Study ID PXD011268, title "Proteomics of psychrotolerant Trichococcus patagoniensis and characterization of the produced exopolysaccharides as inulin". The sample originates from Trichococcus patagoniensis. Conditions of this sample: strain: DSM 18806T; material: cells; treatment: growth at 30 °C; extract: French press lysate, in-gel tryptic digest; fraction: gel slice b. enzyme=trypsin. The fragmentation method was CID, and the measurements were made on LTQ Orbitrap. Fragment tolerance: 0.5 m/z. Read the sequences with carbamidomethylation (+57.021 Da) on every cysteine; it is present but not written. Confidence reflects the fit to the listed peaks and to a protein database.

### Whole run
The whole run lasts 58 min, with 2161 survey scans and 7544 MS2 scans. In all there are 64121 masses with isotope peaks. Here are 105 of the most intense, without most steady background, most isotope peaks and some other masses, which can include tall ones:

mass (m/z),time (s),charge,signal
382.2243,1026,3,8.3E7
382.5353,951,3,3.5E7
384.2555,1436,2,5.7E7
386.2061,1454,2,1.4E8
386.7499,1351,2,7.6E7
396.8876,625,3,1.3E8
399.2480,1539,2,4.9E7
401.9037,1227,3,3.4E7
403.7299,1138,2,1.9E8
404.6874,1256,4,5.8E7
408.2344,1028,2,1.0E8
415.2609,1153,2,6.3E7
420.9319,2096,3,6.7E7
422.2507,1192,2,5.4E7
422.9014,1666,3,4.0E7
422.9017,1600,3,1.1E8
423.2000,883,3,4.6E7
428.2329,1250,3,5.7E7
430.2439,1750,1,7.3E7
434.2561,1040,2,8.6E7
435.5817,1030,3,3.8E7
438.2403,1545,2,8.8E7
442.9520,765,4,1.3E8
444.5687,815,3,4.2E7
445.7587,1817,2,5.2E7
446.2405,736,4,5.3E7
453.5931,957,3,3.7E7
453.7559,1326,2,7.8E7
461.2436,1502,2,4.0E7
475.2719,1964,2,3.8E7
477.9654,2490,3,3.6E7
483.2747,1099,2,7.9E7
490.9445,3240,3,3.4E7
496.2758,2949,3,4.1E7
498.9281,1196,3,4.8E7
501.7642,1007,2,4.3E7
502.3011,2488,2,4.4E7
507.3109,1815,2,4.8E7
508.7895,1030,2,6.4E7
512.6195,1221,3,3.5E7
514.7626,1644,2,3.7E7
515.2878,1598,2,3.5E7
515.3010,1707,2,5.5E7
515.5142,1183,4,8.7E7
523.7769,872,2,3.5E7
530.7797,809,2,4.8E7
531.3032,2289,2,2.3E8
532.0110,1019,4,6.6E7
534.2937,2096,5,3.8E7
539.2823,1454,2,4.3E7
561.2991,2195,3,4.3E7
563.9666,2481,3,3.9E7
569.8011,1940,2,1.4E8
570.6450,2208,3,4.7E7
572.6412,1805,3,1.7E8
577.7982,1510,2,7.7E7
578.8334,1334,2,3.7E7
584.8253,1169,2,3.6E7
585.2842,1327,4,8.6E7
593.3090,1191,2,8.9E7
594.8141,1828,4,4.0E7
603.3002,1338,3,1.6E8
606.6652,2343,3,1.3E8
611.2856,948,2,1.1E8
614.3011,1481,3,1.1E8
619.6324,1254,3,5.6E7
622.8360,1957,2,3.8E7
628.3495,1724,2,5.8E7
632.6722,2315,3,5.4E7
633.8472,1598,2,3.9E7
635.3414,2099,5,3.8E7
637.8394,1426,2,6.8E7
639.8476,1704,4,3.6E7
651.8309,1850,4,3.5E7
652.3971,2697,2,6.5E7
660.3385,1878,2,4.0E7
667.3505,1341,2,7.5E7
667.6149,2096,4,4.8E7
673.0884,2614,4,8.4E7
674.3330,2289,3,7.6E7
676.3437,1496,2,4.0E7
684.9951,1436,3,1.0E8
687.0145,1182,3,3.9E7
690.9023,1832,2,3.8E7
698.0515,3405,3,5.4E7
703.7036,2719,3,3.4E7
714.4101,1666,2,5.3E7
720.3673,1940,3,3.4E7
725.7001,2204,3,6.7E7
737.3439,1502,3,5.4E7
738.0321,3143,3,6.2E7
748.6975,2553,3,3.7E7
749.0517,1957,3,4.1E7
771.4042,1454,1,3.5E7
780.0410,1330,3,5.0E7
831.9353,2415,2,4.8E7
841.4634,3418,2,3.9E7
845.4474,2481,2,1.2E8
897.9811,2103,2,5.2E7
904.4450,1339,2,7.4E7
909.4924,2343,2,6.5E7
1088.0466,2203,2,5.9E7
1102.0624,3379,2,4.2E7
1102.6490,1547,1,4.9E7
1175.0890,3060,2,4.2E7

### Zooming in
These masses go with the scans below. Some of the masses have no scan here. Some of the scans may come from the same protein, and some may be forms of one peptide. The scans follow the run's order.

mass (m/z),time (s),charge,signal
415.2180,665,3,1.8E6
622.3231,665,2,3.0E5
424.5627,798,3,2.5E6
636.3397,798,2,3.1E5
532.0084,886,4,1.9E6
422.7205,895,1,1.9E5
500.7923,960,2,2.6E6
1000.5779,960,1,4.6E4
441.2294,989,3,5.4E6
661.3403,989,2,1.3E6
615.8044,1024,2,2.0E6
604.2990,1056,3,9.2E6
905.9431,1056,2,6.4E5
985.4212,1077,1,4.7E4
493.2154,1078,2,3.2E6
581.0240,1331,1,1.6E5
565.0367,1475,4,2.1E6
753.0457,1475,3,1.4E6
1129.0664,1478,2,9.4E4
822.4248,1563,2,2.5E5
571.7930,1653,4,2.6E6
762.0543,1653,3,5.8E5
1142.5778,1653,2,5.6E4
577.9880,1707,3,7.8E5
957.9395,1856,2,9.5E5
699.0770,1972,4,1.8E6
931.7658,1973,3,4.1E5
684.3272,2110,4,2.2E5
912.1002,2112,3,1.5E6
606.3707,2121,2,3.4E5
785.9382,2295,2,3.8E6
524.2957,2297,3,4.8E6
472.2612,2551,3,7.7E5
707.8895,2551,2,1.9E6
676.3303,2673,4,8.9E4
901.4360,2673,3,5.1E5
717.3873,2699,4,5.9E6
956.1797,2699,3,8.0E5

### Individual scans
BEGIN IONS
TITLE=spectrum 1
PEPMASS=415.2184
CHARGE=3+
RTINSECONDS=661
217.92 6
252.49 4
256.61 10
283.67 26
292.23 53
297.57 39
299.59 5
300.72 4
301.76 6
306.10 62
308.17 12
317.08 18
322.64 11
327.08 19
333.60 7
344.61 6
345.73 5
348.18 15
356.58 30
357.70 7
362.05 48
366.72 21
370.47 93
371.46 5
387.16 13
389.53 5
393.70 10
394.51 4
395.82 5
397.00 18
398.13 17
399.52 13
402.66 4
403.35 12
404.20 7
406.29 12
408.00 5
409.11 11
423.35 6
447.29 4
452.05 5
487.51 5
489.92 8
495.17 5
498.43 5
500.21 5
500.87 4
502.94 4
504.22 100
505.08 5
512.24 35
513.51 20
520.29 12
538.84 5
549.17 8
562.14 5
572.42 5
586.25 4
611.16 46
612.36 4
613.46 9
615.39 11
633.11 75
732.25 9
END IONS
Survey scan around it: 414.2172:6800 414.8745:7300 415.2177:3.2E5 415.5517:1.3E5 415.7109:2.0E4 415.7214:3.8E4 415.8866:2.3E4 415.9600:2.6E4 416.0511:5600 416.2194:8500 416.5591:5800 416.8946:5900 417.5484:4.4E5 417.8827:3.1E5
What it could be:
- ARGINVEGNDAK	0.99
Peak identities:
y_2: 217.92
b_5 2+: 256.61
b_6 2+: 306.10
y_6 2+: 317.08
y_7 2+: 366.72
b_7 2+: 370.47
b_8 2+: 399.52
b_5-NH3: 495.17
y_5: 504.22
y_5 M+1: 505.08
b_5: 512.24
b_10 2+: 513.51
b_11 2+: 549.17
b_6: 611.16
y_6: 633.11
y_7: 732.25

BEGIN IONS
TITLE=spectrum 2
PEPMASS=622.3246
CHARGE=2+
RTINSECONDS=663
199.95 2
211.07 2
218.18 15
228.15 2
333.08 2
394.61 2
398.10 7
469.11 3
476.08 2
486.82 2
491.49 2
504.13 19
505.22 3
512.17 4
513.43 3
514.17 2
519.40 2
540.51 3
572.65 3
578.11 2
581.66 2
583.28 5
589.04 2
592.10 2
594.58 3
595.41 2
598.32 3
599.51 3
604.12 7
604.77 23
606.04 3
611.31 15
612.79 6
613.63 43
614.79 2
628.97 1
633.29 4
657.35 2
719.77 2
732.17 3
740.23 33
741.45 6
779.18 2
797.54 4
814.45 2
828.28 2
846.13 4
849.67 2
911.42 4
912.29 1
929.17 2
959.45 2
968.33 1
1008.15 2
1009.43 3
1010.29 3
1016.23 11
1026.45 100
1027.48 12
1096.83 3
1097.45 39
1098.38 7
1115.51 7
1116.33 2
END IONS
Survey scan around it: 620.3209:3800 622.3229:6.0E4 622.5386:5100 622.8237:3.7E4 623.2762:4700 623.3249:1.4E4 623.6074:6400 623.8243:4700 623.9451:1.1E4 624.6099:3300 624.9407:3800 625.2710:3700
Same neutral mass as scan 1, in a different charge state and at about the same time. Recurring here: scan 1's b_5, b_6, y_2, y_5, y_6 and y_7.
What it could be:
- ARGINVEGNDAK	0.99
Peak identities:
b_2-NH3: 211.07
y_2: 218.18
b_4: 398.10
y_5: 504.13
y_5 M+1: 505.22
b_5: 512.17
a_6: 583.28
b_6: 611.31
prec-H2O 2+: 613.63
y_6: 633.29
y_7: 732.17
b_7: 740.23
b_8: 797.54
b_9: 911.42
b_9 M+1: 912.29
b_10-NH3: 1009.43
y_10: 1016.23
b_10: 1026.45
b_10 M+1: 1027.48
b_11: 1097.45
b_11 M+1: 1098.38

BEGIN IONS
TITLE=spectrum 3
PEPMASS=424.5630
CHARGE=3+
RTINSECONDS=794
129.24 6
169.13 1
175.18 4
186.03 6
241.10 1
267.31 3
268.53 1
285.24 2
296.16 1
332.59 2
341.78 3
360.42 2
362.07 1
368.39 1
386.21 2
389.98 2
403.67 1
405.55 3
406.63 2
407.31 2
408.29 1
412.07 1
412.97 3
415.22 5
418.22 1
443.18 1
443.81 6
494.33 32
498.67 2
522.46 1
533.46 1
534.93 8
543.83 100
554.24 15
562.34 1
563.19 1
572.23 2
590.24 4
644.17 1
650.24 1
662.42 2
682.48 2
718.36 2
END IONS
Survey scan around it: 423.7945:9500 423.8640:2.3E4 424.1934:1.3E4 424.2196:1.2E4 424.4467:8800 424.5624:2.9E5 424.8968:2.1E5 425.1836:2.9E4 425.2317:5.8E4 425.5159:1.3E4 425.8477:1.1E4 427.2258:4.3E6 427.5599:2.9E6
What it could be:
- GKVTGFKEYSR	0.99
Peak identities:
y_1: 175.18
b_2: 186.03
b_3: 285.24
y_5 2+: 341.78
b_4: 386.21
y_7 2+: 443.81
y_8 2+: 494.33
y_9-H2O 2+: 534.93
y_9 2+: 543.83
y_4: 554.24
b_6: 590.24
b_7: 718.36

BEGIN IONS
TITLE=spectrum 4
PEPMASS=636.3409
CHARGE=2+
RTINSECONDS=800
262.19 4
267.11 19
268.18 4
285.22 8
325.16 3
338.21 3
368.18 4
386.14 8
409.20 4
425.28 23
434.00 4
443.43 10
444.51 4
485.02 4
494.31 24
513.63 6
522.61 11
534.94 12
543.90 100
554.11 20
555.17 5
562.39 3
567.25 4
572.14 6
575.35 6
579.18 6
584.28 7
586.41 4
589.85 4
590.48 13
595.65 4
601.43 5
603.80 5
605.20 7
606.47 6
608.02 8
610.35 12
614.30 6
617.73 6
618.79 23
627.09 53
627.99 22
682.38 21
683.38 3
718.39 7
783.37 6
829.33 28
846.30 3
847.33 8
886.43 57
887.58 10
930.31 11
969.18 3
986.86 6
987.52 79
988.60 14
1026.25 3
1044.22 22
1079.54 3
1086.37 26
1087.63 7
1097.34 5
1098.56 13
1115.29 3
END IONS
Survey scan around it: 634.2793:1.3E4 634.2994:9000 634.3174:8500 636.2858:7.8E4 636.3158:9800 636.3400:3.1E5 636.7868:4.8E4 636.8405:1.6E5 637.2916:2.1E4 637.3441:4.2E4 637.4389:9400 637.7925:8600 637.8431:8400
Same neutral mass as scan 3, in a different charge state and at about the same time. Shared peaks include scan 3's b_3, b_4, b_6, b_7, y_4, y_8 2+ and y_9 2+.
What it could be:
- GKVTGFKEYSR	0.99
Peak identities:
y_2: 262.19
b_3-H2O: 267.11
b_3: 285.22
b_4-H2O: 368.18
b_4: 386.14
y_3: 425.28
b_5: 443.43
b_5 M+1: 444.51
y_8 2+: 494.31
y_9-H2O 2+: 534.94
y_9 2+: 543.90
y_4: 554.11
y_4 M+1: 555.17
a_6: 562.39
b_6: 590.48
y_10 2+: 608.02
prec-H2O 2+: 627.09
y_5: 682.38
y_5 M+1: 683.38
b_7: 718.39
y_6: 829.33
y_7: 886.43
y_7 M+1: 887.58
y_8: 987.52
y_8 M+1: 988.60
b_10-H2O: 1079.54
y_9: 1086.37

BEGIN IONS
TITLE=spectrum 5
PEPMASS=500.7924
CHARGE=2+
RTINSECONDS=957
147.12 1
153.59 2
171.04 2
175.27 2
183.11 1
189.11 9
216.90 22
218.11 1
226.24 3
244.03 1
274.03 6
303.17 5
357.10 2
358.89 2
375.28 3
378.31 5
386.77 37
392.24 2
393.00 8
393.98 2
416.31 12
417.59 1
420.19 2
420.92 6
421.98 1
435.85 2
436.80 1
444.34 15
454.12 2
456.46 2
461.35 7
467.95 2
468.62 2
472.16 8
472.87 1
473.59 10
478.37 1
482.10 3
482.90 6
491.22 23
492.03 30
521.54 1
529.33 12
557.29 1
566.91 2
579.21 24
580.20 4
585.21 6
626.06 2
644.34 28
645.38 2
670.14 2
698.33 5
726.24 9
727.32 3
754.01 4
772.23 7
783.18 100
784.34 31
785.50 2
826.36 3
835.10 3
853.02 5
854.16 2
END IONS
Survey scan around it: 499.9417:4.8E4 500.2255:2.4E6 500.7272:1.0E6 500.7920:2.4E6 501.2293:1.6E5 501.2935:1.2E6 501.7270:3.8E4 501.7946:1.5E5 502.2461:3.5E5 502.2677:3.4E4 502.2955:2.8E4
What it could be:
- LDKDIIQR	0.99
Peak identities:
y_1: 175.27
y_2: 303.17
b_3: 357.10
y_6 2+: 386.77
y_3: 416.31
y_7 2+: 444.34
b_4: 472.16
prec-H2O 2+: 492.03
y_4: 529.33
b_5: 585.21
y_5: 644.34
y_5 M+1: 645.38
b_6: 698.33
b_7: 826.36

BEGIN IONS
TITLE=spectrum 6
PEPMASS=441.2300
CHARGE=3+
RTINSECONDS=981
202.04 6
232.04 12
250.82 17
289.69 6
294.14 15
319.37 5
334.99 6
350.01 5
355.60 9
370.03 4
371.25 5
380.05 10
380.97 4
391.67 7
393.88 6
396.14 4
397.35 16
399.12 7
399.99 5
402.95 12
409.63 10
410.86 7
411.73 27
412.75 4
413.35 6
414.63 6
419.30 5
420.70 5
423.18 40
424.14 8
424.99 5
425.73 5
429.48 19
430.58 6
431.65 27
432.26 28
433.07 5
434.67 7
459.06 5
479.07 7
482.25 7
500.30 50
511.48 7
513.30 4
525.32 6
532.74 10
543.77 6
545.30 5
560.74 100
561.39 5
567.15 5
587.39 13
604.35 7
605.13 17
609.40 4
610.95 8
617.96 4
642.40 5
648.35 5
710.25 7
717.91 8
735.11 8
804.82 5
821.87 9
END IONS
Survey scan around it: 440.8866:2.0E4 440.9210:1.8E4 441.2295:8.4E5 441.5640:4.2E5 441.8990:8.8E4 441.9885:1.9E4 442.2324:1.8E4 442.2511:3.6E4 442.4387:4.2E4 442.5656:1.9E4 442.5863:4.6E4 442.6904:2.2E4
What it could be:
- SNYEKISPEVR	0.99
Peak identities:
y_4 2+: 250.82
y_5 2+: 294.14
y_3 or b_7-H2O 2+: 402.95
b_7 2+: 411.73
y_7 2+: 414.63
y_4: 500.30
y_9 2+: 560.74
y_5: 587.39
b_6: 735.11

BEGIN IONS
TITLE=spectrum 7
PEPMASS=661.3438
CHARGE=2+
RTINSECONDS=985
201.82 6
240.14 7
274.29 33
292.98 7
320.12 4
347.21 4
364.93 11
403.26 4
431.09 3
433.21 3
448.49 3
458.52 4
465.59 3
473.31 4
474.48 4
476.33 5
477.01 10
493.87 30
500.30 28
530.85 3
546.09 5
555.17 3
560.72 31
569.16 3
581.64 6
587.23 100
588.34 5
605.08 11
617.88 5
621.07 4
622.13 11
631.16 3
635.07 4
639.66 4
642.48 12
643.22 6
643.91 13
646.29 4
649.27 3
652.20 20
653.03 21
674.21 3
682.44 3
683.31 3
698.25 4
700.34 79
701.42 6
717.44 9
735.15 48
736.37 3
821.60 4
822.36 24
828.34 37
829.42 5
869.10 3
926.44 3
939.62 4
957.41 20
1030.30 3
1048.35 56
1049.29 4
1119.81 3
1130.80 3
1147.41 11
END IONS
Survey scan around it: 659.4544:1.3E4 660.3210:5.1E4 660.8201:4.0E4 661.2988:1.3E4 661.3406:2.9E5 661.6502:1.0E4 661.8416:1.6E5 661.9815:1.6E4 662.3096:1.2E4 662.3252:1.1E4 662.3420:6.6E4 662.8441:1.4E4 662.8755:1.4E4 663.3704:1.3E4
The same neutral mass as scan 6, in a different charge state and at about the same time. Shared peaks include scan 6's b_6, y_4, y_5 and y_9 2+.
What it could be:
- SNYEKISPEVR	0.99
Peak identities:
b_2: 201.82
y_2: 274.29
b_3: 364.93
b_4-NH3: 477.01
b_4: 493.87
y_4: 500.30
y_9 2+: 560.72
y_5-H2O: 569.16
y_5: 587.23
y_5 M+1: 588.34
b_5-NH3: 605.08
y_10 2+: 617.88
b_5: 622.13
prec-H2O 2+: 652.20
prec-NH3 2+: 653.03
y_6-NH3: 683.31
y_6: 700.34
y_6 M+1: 701.42
b_6: 735.15
b_7: 822.36
y_7: 828.34
y_7 M+1: 829.42
y_8: 957.41
b_9-H2O: 1030.30
b_9: 1048.35
b_9 M+1: 1049.29
b_10: 1147.41

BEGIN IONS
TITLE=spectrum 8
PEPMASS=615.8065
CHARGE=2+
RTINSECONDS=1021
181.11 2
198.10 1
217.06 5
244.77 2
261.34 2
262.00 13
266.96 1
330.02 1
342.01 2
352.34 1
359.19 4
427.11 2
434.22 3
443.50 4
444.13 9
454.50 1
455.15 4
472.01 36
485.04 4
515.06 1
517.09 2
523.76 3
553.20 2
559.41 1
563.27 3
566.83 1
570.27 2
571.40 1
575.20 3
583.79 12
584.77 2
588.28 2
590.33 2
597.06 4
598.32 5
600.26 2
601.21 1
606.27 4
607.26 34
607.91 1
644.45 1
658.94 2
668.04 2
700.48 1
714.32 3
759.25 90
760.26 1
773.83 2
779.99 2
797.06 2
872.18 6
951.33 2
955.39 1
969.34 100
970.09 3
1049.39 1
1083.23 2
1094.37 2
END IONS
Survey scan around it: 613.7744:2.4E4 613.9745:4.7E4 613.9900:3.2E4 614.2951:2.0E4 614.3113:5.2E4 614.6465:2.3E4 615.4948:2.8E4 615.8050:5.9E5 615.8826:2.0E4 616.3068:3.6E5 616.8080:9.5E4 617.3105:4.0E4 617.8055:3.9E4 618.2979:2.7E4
What it could be:
- M[Oxidation]NPIPVEGTEK	0.99
Peak identities:
b_2: 262.00
y_4: 434.22
a_4: 444.13
b_4-NH3: 455.15
b_4: 472.01
y_9 2+: 485.04
y_5: 563.27
b_6: 668.04
y_7: 759.25
y_7 M+1: 760.26
y_8: 872.18
y_9-H2O: 951.33
y_9: 969.34
y_10: 1083.23

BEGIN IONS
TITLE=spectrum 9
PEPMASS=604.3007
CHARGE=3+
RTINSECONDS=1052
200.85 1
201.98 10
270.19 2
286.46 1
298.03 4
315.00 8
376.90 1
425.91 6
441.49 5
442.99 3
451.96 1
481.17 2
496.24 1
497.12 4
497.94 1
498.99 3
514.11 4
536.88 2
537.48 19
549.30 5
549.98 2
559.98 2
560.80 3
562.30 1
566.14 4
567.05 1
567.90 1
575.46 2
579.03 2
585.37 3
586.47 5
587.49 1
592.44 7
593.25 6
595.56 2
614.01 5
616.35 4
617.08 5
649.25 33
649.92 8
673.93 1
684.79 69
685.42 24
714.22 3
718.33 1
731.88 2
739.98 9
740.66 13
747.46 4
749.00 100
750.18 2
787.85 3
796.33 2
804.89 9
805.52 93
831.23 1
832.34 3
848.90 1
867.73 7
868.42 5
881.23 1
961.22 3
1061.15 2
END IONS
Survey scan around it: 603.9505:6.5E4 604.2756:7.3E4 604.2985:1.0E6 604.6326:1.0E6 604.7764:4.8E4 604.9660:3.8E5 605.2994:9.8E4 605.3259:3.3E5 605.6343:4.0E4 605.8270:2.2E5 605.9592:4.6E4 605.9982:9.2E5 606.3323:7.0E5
What it could be:
- SNIQAAETDYKTNVEK	0.99
Peak identities:
b_2: 201.98
b_3-NH3: 298.03
b_3: 315.00
b_4: 442.99
b_5-NH3: 497.12
b_5-NH3 M+1: 497.94
b_5: 514.11
y_14 3+: 537.48
y_9 2+: 549.30
b_6: 585.37
y_10 2+: 614.01
y_11 2+: 649.25
y_12 2+: 684.79
b_7: 714.22
y_13-H2O 2+: 739.98
y_13 2+: 749.00
y_14 2+: 805.52

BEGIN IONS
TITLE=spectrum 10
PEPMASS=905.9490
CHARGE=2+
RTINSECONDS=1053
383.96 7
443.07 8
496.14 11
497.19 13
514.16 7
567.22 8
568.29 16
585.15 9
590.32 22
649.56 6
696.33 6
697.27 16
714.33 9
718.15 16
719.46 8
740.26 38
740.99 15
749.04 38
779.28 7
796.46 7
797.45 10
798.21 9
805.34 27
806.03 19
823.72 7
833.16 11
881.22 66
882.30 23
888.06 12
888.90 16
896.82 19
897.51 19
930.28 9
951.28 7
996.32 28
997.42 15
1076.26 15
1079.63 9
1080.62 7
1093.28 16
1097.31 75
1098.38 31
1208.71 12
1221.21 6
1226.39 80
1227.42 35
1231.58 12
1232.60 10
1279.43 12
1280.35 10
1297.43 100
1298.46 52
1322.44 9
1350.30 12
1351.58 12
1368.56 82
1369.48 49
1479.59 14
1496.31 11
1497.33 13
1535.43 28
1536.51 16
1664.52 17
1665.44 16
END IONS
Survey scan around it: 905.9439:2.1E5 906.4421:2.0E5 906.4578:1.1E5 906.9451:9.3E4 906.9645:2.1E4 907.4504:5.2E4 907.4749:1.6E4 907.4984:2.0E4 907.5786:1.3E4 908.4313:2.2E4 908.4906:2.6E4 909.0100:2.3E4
The same neutral mass as scan 9, at another charge and at about the same time. Recurring here: that scan's b_4, b_5, b_6, b_7, y_11 2+, y_13 2+ and y_14 2+.
What it could be:
- SNIQAAETDYKTNVEK	0.99
Peak identities:
b_4: 443.07
b_5-H2O: 496.14
b_5-NH3: 497.19
b_5: 514.16
b_6-H2O: 567.22
b_6-NH3: 568.29
b_6: 585.15
y_5: 590.32
y_11 2+: 649.56
b_7-H2O: 696.33
b_7-NH3: 697.27
b_7: 714.33
y_6: 718.15
y_13 2+: 749.04
y_14-H2O 2+: 796.46
y_14 2+: 805.34
b_15-H2O 2+: 823.72
y_7: 881.22
y_7 M+1: 882.30
prec-H2O 2+: 896.82
b_9: 930.28
y_8: 996.32
y_8 M+1: 997.42
b_10-NH3: 1076.26
b_10: 1093.28
y_9: 1097.31
y_9 M+1: 1098.38
b_11: 1221.21
y_10: 1226.39
y_10 M+1: 1227.42
y_11-H2O: 1279.43
y_11-H2O M+1: 1280.35
y_11: 1297.43
y_11 M+1: 1298.46
b_12: 1322.44
y_12: 1368.56
y_12 M+1: 1369.48
y_13-NH3: 1479.59
y_13: 1496.31
b_14: 1535.43
b_14 M+1: 1536.51
b_15: 1664.52
b_15 M+1: 1665.44

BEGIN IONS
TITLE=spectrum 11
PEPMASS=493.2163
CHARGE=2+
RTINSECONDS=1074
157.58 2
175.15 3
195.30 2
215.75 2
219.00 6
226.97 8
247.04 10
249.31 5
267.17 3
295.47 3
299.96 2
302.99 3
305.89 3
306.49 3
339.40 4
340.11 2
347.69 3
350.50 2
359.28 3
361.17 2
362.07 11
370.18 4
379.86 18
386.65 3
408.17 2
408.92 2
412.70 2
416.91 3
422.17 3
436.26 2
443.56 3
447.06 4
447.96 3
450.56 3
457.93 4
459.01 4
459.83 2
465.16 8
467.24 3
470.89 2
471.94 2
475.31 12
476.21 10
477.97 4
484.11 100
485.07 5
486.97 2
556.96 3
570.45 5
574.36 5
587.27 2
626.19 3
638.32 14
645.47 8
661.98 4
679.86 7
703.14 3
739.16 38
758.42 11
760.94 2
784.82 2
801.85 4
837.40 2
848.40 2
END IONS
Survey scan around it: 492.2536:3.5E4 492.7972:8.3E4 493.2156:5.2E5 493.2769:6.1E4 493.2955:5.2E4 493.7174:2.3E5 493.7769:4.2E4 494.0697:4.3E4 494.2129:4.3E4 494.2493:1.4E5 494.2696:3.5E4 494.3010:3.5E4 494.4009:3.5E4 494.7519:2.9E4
What it could be:
- VFTCGDMR	0.99
Peak identities:
y_1: 175.15
a_2: 219.00
b_2: 247.04
prec-H2O 2+: 484.11
y_5: 638.32
y_6: 739.16

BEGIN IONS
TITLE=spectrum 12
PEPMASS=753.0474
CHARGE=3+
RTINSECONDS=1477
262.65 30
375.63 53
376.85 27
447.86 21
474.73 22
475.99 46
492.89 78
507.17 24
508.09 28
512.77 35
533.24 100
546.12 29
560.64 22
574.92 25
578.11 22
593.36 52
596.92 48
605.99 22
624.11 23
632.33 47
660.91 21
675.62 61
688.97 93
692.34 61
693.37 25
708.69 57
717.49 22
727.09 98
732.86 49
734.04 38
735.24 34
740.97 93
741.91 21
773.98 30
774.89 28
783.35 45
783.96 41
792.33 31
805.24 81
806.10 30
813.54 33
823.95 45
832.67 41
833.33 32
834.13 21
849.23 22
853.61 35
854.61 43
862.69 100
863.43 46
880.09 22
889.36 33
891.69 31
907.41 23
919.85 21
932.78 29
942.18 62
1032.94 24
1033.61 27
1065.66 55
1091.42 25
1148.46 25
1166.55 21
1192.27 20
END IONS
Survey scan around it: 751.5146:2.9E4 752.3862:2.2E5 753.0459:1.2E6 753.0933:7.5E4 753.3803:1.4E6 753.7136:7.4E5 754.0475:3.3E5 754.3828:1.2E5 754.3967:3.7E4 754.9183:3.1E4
What it could be:
- DKHVIVIGGGDTGTDCVGTSIR	0.99
Peak identities:
y_5: 533.24
b_11 2+: 546.12
y_11-H2O 2+: 574.92
b_5: 593.36
b_12 2+: 596.92
y_6: 632.33
y_13-H2O 2+: 660.91
b_14 2+: 675.62
b_6: 692.34
b_6 M+1: 693.37
y_15 2+: 727.09
y_16 2+: 783.35
y_7: 792.33
b_16 2+: 813.54
y_17 2+: 832.67
b_17 2+ or b_8: 862.69
y_18 2+: 889.36
b_18 2+: 891.69
y_8: 907.41
b_19 2+: 942.18
b_21-H2O 2+: 1032.94
y_10: 1065.66
b_11: 1091.42
y_11: 1166.55

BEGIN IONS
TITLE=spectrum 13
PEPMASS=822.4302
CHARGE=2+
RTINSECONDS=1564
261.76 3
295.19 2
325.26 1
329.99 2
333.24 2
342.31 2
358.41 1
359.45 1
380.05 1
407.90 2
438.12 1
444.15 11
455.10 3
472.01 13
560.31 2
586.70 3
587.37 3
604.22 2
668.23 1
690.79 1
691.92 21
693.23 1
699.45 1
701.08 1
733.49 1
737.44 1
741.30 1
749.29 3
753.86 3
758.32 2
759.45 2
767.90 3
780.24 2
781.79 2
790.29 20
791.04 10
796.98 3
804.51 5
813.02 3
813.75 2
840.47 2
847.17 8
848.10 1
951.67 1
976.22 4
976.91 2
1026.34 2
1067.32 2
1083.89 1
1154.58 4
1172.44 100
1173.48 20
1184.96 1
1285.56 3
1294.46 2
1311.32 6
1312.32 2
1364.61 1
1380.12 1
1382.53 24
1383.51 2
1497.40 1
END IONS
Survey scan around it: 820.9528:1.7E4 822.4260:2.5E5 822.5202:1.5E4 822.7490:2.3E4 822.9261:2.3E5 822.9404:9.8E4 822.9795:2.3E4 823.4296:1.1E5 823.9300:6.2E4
Relative to scan 8, this peptide measures about 413.25 Da heavier. The peaks in common include scan 8's b_2 and b_4. Shifted by that mass: that scan's y_4 to 847.17 (y_7 here), y_5 to 976.22 (y_8 here), y_7 to 1172.44 (y_10 here), y_8 to 1285.56 (y_11 here), y_9 to 1382.53 (y_12 here).
What it could be:
- M[Oxidation]NPIPVEGTEKVWK	0.99
Peak identities:
b_2: 261.76
a_4: 444.15
b_4-NH3: 455.10
b_4: 472.01
y_4: 560.31
y_10 2+: 586.70
y_12 2+: 691.92
b_7-NH3: 780.24
y_6: 790.29
b_7: 796.98
y_7: 847.17
y_7 M+1: 848.10
y_8: 976.22
y_10-H2O: 1154.58
y_10: 1172.44
y_10 M+1: 1173.48
y_11: 1285.56
b_12: 1311.32
b_12 M+1: 1312.32
y_12: 1382.53
y_12 M+1: 1383.51

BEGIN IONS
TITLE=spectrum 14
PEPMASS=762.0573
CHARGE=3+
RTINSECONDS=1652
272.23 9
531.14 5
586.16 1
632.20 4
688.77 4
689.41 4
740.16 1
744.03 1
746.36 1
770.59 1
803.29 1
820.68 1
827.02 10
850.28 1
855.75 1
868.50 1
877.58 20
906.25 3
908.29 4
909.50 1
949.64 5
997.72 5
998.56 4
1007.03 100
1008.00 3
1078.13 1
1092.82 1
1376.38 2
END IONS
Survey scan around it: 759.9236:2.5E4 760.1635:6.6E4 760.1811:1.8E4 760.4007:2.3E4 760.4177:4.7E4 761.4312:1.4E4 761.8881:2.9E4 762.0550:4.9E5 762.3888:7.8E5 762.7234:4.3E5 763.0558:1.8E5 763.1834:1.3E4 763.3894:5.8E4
What it could be:
- KLKTDYGQEEAIYLTGSDPR	0.99
Peak identities:
y_2: 272.23
y_5: 531.14
b_12 2+: 688.77
b_14 2+: 827.02
b_15 2+: 877.58
y_8: 908.29
b_18 2+: 1007.03

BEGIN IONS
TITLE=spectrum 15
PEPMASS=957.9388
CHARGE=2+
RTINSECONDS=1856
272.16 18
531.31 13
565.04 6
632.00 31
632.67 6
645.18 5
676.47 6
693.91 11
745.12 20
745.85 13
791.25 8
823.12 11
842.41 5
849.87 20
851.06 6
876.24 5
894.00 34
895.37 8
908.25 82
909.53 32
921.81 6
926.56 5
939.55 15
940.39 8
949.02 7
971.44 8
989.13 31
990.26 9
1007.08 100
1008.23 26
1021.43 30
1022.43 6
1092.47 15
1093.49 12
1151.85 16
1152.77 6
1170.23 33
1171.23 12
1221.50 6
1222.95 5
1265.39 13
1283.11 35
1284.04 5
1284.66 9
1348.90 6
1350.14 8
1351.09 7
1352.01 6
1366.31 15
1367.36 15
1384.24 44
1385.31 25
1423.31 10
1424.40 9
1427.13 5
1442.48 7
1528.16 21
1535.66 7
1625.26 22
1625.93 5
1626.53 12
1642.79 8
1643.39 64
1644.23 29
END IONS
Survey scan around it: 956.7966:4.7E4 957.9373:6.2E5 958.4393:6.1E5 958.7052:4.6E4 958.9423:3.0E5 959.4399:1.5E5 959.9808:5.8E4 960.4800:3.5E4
What it could be:
- TDYGQEEAIYLTGSDPR	0.99
Peak identities:
y_2: 272.16
b_5: 565.04
y_6: 632.00
b_6: 693.91
y_7: 745.12
b_7: 823.12
y_15 2+: 849.87
b_8-H2O: 876.24
b_8: 894.00
y_8: 908.25
b_9-H2O: 989.13
b_9-H2O M+1: 990.26
b_9: 1007.08
b_9 M+1: 1008.23
y_9: 1021.43
y_9 M+1: 1022.43
y_10: 1092.47
y_10 M+1: 1093.49
b_10: 1170.23
b_10 M+1: 1171.23
y_11: 1221.50
b_11-H2O: 1265.39
b_11: 1283.11
b_11 M+1: 1284.04
b_12-H2O: 1366.31
b_12-NH3: 1367.36
b_12: 1384.24
b_12 M+1: 1385.31
b_13-H2O: 1423.31
y_14: 1535.66
b_15-H2O: 1625.26
b_15-NH3: 1626.53
b_15: 1643.39
b_15 M+1: 1644.23

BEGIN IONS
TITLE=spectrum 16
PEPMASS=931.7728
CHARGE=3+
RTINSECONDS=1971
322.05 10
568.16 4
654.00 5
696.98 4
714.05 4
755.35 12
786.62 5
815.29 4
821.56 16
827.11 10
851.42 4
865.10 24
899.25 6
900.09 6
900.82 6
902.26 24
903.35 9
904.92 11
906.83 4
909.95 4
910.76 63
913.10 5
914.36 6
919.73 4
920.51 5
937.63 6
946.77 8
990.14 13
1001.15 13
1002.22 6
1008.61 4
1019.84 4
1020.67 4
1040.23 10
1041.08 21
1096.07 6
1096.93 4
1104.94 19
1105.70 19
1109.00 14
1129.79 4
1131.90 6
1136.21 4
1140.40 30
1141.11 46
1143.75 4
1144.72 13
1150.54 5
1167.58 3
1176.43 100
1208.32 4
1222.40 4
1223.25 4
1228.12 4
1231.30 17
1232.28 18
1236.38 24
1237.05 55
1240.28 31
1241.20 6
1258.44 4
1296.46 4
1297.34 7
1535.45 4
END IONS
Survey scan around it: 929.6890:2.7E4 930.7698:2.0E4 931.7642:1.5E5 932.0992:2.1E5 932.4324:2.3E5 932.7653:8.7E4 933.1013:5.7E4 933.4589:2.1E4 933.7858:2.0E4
Against scan 10, this peptide measures about 982.41 Da heavier. Shifted by that mass, divided by the ion's charge: scan 10's y_11 2+ to 1140.40 (y_19 2+ here), y_13 2+ to 1240.28 (y_21 2+ here), y_14 2+ to 1296.46 (y_22 2+ here).
What it could be:
- SNIQAAETDYKTNVEKVFTCGDM[Oxidation]R	0.99
Peak identities:
y_2: 322.05
b_6-NH3: 568.16
y_6: 755.35
b_8: 815.29
y_21 3+: 827.11
y_22 3+: 865.10
y_7: 902.26
y_7 M+1: 903.35
y_16 2+: 990.14
y_8: 1001.15
y_8 M+1: 1002.22
b_18 2+: 1019.84
y_17 2+: 1040.23
y_18 2+: 1104.94
y_19 2+: 1140.40
b_20 2+: 1150.54
y_20 2+: 1176.43
y_21-H2O 2+ or y_21-NH3 2+: 1231.30
b_22 2+: 1237.05
y_21 2+: 1240.28
y_10: 1258.44
y_22 2+: 1296.46

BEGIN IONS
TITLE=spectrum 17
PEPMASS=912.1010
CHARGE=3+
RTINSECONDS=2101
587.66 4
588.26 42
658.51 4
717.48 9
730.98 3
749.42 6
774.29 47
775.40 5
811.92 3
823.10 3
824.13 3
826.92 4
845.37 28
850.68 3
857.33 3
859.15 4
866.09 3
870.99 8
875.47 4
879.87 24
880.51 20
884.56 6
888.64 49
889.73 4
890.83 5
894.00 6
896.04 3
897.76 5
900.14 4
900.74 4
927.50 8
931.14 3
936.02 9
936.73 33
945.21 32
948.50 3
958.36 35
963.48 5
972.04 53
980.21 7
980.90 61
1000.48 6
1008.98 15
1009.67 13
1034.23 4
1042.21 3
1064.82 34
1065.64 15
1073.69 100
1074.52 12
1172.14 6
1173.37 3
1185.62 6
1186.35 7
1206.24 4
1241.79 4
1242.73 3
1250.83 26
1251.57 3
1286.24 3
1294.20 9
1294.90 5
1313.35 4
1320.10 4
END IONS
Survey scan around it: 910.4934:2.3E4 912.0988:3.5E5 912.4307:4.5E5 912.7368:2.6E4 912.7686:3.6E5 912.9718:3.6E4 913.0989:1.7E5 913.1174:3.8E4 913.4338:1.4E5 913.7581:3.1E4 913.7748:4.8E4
What it could be:
- GVHM[Oxidation]AM[Oxidation]DFLTANTQNILAGEPQESK	0.99
Peak identities:
y_5: 588.26
y_6: 717.48
y_7 or b_7: 774.29
y_8: 845.37
b_16-H2O 2+: 879.87
b_16 2+: 888.64
b_17 2+: 945.21
y_9: 958.36
b_18-H2O 2+ or y_18-H2O 2+: 972.04
b_18 2+ or y_18 2+: 980.90
b_19 2+: 1009.67
b_20 2+: 1073.69
y_11: 1185.62
b_23 2+: 1250.83

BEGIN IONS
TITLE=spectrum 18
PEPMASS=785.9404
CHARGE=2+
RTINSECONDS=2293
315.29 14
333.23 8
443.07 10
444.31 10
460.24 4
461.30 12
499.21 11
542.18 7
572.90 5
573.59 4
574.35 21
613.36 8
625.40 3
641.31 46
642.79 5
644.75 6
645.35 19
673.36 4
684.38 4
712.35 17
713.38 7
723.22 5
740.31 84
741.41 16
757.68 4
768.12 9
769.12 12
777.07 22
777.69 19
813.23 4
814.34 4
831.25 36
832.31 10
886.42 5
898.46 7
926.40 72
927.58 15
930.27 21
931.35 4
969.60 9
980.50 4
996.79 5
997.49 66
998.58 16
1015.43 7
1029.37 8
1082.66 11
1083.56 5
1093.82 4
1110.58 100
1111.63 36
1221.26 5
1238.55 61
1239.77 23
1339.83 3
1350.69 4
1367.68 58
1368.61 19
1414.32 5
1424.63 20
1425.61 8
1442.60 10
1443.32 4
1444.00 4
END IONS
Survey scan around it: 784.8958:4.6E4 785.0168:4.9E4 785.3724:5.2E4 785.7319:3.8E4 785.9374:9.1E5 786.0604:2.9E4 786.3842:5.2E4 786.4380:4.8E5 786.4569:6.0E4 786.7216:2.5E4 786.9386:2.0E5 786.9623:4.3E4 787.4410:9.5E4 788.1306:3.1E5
What it could be:
- RGQSLVVWALQEGK	0.99
Peak identities:
y_3: 333.23
y_4-H2O: 443.07
y_4: 461.30
b_9 2+: 499.21
b_5: 542.18
y_5: 574.35
a_6: 613.36
b_6: 641.31
y_6: 645.35
a_7: 712.35
b_7-NH3: 723.22
b_7: 740.31
b_7 M+1: 741.41
prec-H2O 2+: 777.07
prec-NH3 2+: 777.69
y_7-H2O: 813.23
y_7-NH3: 814.34
y_7: 831.25
y_7 M+1: 832.31
a_8: 898.46
b_8: 926.40
b_8 M+1: 927.58
y_8: 930.27
y_8 M+1: 931.35
b_9-NH3: 980.50
b_9: 997.49
b_9 M+1: 998.58
y_9: 1029.37
a_10: 1082.66
b_10: 1110.58
b_10 M+1: 1111.63
b_11: 1238.55
b_12-NH3: 1350.69
b_12: 1367.68
b_12 M+1: 1368.61
b_13: 1424.63
b_13 M+1: 1425.61

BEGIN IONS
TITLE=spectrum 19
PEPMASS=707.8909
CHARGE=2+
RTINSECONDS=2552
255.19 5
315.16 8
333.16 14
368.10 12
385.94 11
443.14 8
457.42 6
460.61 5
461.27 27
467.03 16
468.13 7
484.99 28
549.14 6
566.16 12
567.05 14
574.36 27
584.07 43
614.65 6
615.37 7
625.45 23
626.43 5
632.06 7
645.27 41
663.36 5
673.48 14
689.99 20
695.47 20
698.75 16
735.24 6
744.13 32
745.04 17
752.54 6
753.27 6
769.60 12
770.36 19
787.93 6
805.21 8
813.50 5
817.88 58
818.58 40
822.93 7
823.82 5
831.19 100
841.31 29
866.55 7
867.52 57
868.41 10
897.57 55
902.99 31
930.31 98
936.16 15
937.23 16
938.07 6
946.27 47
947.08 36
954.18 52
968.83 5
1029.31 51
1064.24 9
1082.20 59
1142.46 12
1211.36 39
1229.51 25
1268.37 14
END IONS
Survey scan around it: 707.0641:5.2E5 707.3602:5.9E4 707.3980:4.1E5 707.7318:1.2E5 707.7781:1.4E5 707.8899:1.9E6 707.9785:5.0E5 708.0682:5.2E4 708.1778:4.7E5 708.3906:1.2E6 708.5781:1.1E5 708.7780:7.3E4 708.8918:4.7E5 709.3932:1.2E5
Relative to scan 18, this peptide measures about 156.10 Da lighter. Recurring here: that scan's y_3, y_4, y_5, y_6, y_7, y_8 and y_9. Shifted by that mass: scan 18's b_5 to 385.94 (b_4 here), b_6 to 484.99 (b_5 here), b_7 to 584.07 (b_6 here), b_8 to 770.36 (b_7 here), b_9 to 841.31 (b_8 here).
What it could be:
- GQSLVVWALQEGK	0.99
Peak identities:
y_3: 333.16
b_4-H2O: 368.10
b_4: 385.94
y_4-H2O: 443.14
y_4: 461.27
b_5-H2O: 467.03
b_5: 484.99
b_6-H2O: 566.16
b_6-NH3: 567.05
y_5: 574.36
b_6: 584.07
y_11 2+: 615.37
y_6: 645.27
prec-H2O 2+: 698.75
b_7-NH3: 753.27
b_7: 770.36
y_7: 831.19
b_8: 841.31
y_8: 930.31
b_9-NH3: 937.23
b_9-NH3 M+1: 938.07
b_9: 954.18
y_9: 1029.31
b_10-H2O: 1064.24
b_10: 1082.20
y_10: 1142.46
b_11: 1211.36
y_11: 1229.51
b_12: 1268.37

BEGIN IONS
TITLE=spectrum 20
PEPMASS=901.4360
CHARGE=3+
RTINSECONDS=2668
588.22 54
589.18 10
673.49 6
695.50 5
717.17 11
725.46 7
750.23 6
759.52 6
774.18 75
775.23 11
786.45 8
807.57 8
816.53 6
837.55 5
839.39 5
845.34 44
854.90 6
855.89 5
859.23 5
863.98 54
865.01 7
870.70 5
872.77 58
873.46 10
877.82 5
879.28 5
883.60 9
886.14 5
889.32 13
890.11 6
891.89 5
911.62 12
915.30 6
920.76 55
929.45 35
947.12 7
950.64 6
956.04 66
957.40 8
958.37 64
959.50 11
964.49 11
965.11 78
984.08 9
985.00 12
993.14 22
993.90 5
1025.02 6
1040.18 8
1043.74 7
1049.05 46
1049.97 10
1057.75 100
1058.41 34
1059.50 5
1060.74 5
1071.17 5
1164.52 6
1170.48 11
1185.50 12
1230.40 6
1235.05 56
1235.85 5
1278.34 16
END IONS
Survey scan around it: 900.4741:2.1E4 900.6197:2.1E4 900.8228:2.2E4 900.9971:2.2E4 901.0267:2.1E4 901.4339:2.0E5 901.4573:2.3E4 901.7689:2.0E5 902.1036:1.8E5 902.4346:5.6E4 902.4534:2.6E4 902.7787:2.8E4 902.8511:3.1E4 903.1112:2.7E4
Compared with scan 17, this peptide measures about 31.99 Da lighter. The peaks in common include that scan's y_5, y_6, y_8, y_9 and y_11. Moved by the same mass, divided by the ion's charge: that scan's b_16 2+ to 872.77, b_17 2+ to 929.45, b_20 2+ to 1057.75, b_23 2+ to 1235.05.
What it could be:
- GVHMAMDFLTANTQNILAGEPQESK	0.99
Peak identities:
y_5: 588.22
y_5 M+1: 589.18
y_6: 717.17
y_7: 774.18
y_7 M+1: 775.23
y_8: 845.34
b_16-H2O 2+: 863.98
b_16 2+: 872.77
b_8: 889.32
b_17 2+: 929.45
b_18-H2O 2+: 956.04
y_9: 958.37
y_9 M+1: 959.50
b_18 2+: 965.11
b_20-H2O 2+: 1049.05
b_20 2+: 1057.75
b_22 2+: 1170.48
y_11: 1185.50
b_23 2+: 1235.05
b_24 2+: 1278.34

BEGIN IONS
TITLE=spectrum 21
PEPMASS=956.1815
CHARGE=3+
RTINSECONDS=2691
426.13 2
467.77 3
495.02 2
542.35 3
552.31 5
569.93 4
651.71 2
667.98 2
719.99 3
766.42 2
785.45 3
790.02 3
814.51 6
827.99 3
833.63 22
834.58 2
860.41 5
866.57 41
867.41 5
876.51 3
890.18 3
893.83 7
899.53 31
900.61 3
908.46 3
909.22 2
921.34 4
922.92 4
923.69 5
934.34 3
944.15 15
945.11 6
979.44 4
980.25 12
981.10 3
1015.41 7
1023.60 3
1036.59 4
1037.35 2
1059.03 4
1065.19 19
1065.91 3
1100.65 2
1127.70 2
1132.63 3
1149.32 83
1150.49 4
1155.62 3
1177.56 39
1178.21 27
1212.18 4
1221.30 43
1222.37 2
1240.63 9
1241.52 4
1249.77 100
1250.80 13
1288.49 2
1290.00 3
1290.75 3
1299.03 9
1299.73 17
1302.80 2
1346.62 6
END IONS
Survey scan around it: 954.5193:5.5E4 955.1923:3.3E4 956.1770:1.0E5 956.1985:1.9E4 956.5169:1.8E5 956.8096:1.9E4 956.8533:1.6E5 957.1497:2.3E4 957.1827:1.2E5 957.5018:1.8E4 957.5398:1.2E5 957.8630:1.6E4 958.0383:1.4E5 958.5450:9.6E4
What it could be:
- VAVVGSGPAGLATAHYLTSVGHAVTVFER	0.99
Peak identities:
b_5: 426.13
b_7-H2O: 552.31
y_14 2+: 790.02
b_18 2+ or y_25 3+: 833.63
y_26 3+: 866.57
y_27 3+: 899.53
b_11: 908.46
y_17 2+: 944.15
b_12: 979.44
y_18 2+: 980.25
y_9: 1015.41
b_22 2+: 1023.60
y_19 2+: 1036.59
b_23 2+: 1059.03
y_20 2+: 1065.19
y_21 2+: 1100.65
y_22 2+: 1149.32
y_23 2+: 1177.56
y_24 2+: 1221.30
y_25-H2O 2+: 1240.63
y_25 2+: 1249.77
y_26 2+: 1299.03
y_12: 1302.80

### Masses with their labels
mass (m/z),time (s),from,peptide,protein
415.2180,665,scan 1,ARGINVEGNDAK,Glutamate synthase (NADH) small subunit (A0A2T5IMU9)
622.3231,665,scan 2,ARGINVEGNDAK,Glutamate synthase (NADH) small subunit (A0A2T5IMU9)
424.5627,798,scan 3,GKVTGFKEYSR,Glutamate synthase (NADH) small subunit (A0A2T5IMU9)
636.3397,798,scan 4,GKVTGFKEYSR,Glutamate synthase (NADH) small subunit (A0A2T5IMU9)
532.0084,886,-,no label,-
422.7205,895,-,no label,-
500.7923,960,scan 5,LDKDIIQR,Glutamate synthase (NADH) small subunit (A0A2T5IMU9)
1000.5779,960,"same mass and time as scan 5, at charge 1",LDKDIIQR,Glutamate synthase (NADH) small subunit (A0A2T5IMU9)
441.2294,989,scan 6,SNYEKISPEVR,Glutamate synthase (NADH) small subunit (A0A2T5IMU9)
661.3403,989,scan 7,SNYEKISPEVR,Glutamate synthase (NADH) small subunit (A0A2T5IMU9)
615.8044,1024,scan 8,M[Oxidation]NPIPVEGTEK,Glutamate synthase (NADH) small subunit (A0A2T5IMU9)
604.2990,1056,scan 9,SNIQAAETDYKTNVEK,Glutamate synthase (NADH) small subunit (A0A2T5IMU9)
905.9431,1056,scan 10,SNIQAAETDYKTNVEK,Glutamate synthase (NADH) small subunit (A0A2T5IMU9)
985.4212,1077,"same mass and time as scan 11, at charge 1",VFTCGDMR,Glutamate synthase (NADH) small subunit (A0A2T5IMU9)
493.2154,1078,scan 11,VFTCGDMR,Glutamate synthase (NADH) small subunit (A0A2T5IMU9)
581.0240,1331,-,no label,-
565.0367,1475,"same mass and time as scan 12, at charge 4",DKHVIVIGGGDTGTDCVGTSIR,Glutamate synthase (NADH) small subunit (A0A2T5IMU9)
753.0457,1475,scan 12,DKHVIVIGGGDTGTDCVGTSIR,Glutamate synthase (NADH) small subunit (A0A2T5IMU9)
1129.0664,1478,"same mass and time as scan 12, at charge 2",DKHVIVIGGGDTGTDCVGTSIR,Glutamate synthase (NADH) small subunit (A0A2T5IMU9)
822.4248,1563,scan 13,M[Oxidation]NPIPVEGTEKVWK,Glutamate synthase (NADH) small subunit (A0A2T5IMU9)
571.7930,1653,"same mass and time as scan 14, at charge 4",KLKTDYGQEEAIYLTGSDPR,Glutamate synthase (NADH) small subunit (A0A2T5IMU9)
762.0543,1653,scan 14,KLKTDYGQEEAIYLTGSDPR,Glutamate synthase (NADH) small subunit (A0A2T5IMU9)
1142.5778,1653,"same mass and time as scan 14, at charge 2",KLKTDYGQEEAIYLTGSDPR,Glutamate synthase (NADH) small subunit (A0A2T5IMU9)
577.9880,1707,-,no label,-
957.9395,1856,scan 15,TDYGQEEAIYLTGSDPR,Glutamate synthase (NADH) small subunit (A0A2T5IMU9)
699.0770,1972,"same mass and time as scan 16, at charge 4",SNIQAAETDYKTNVEKVFTCGDM[Oxidation]R,Glutamate synthase (NADH) small subunit (A0A2T5IMU9)
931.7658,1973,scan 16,SNIQAAETDYKTNVEKVFTCGDM[Oxidation]R,Glutamate synthase (NADH) small subunit (A0A2T5IMU9)
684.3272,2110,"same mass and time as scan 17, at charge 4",GVHM[Oxidation]AM[Oxidation]DFLTANTQNILAGEPQESK,Glutamate synthase (NADH) small subunit (A0A2T5IMU9)
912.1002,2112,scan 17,GVHM[Oxidation]AM[Oxidation]DFLTANTQNILAGEPQESK,Glutamate synthase (NADH) small subunit (A0A2T5IMU9)
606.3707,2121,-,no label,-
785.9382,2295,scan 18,RGQSLVVWALQEGK,Glutamate synthase (NADH) small subunit (A0A2T5IMU9)
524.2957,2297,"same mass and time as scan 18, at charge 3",RGQSLVVWALQEGK,Glutamate synthase (NADH) small subunit (A0A2T5IMU9)
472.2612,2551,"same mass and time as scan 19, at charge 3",GQSLVVWALQEGK,Glutamate synthase (NADH) small subunit (A0A2T5IMU9)
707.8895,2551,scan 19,GQSLVVWALQEGK,Glutamate synthase (NADH) small subunit (A0A2T5IMU9)
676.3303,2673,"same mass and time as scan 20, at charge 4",GVHMAMDFLTANTQNILAGEPQESK,Glutamate synthase (NADH) small subunit (A0A2T5IMU9)
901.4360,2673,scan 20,GVHMAMDFLTANTQNILAGEPQESK,Glutamate synthase (NADH) small subunit (A0A2T5IMU9)
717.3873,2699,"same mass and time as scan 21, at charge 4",VAVVGSGPAGLATAHYLTSVGHAVTVFER,Glutamate synthase (NADH) small subunit (A0A2T5IMU9)
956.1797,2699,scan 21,VAVVGSGPAGLATAHYLTSVGHAVTVFER,Glutamate synthase (NADH) small subunit (A0A2T5IMU9)

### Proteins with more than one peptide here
- Scans 1, 2, 3, 4, 5, 6, 7, 8, 9, 10, 11, 12, 13, 14, 15, 16, 17, 18, 19, 20 and 21: 16 peptides of Glutamate synthase (NADH) small subunit (C8U37_10540, A0A2T5IMU9). These scans cover residues 2-23, 154-182, 199-206, 249-285, 290-311, 343-362, 397-410 and 439-476 of its 493 residues.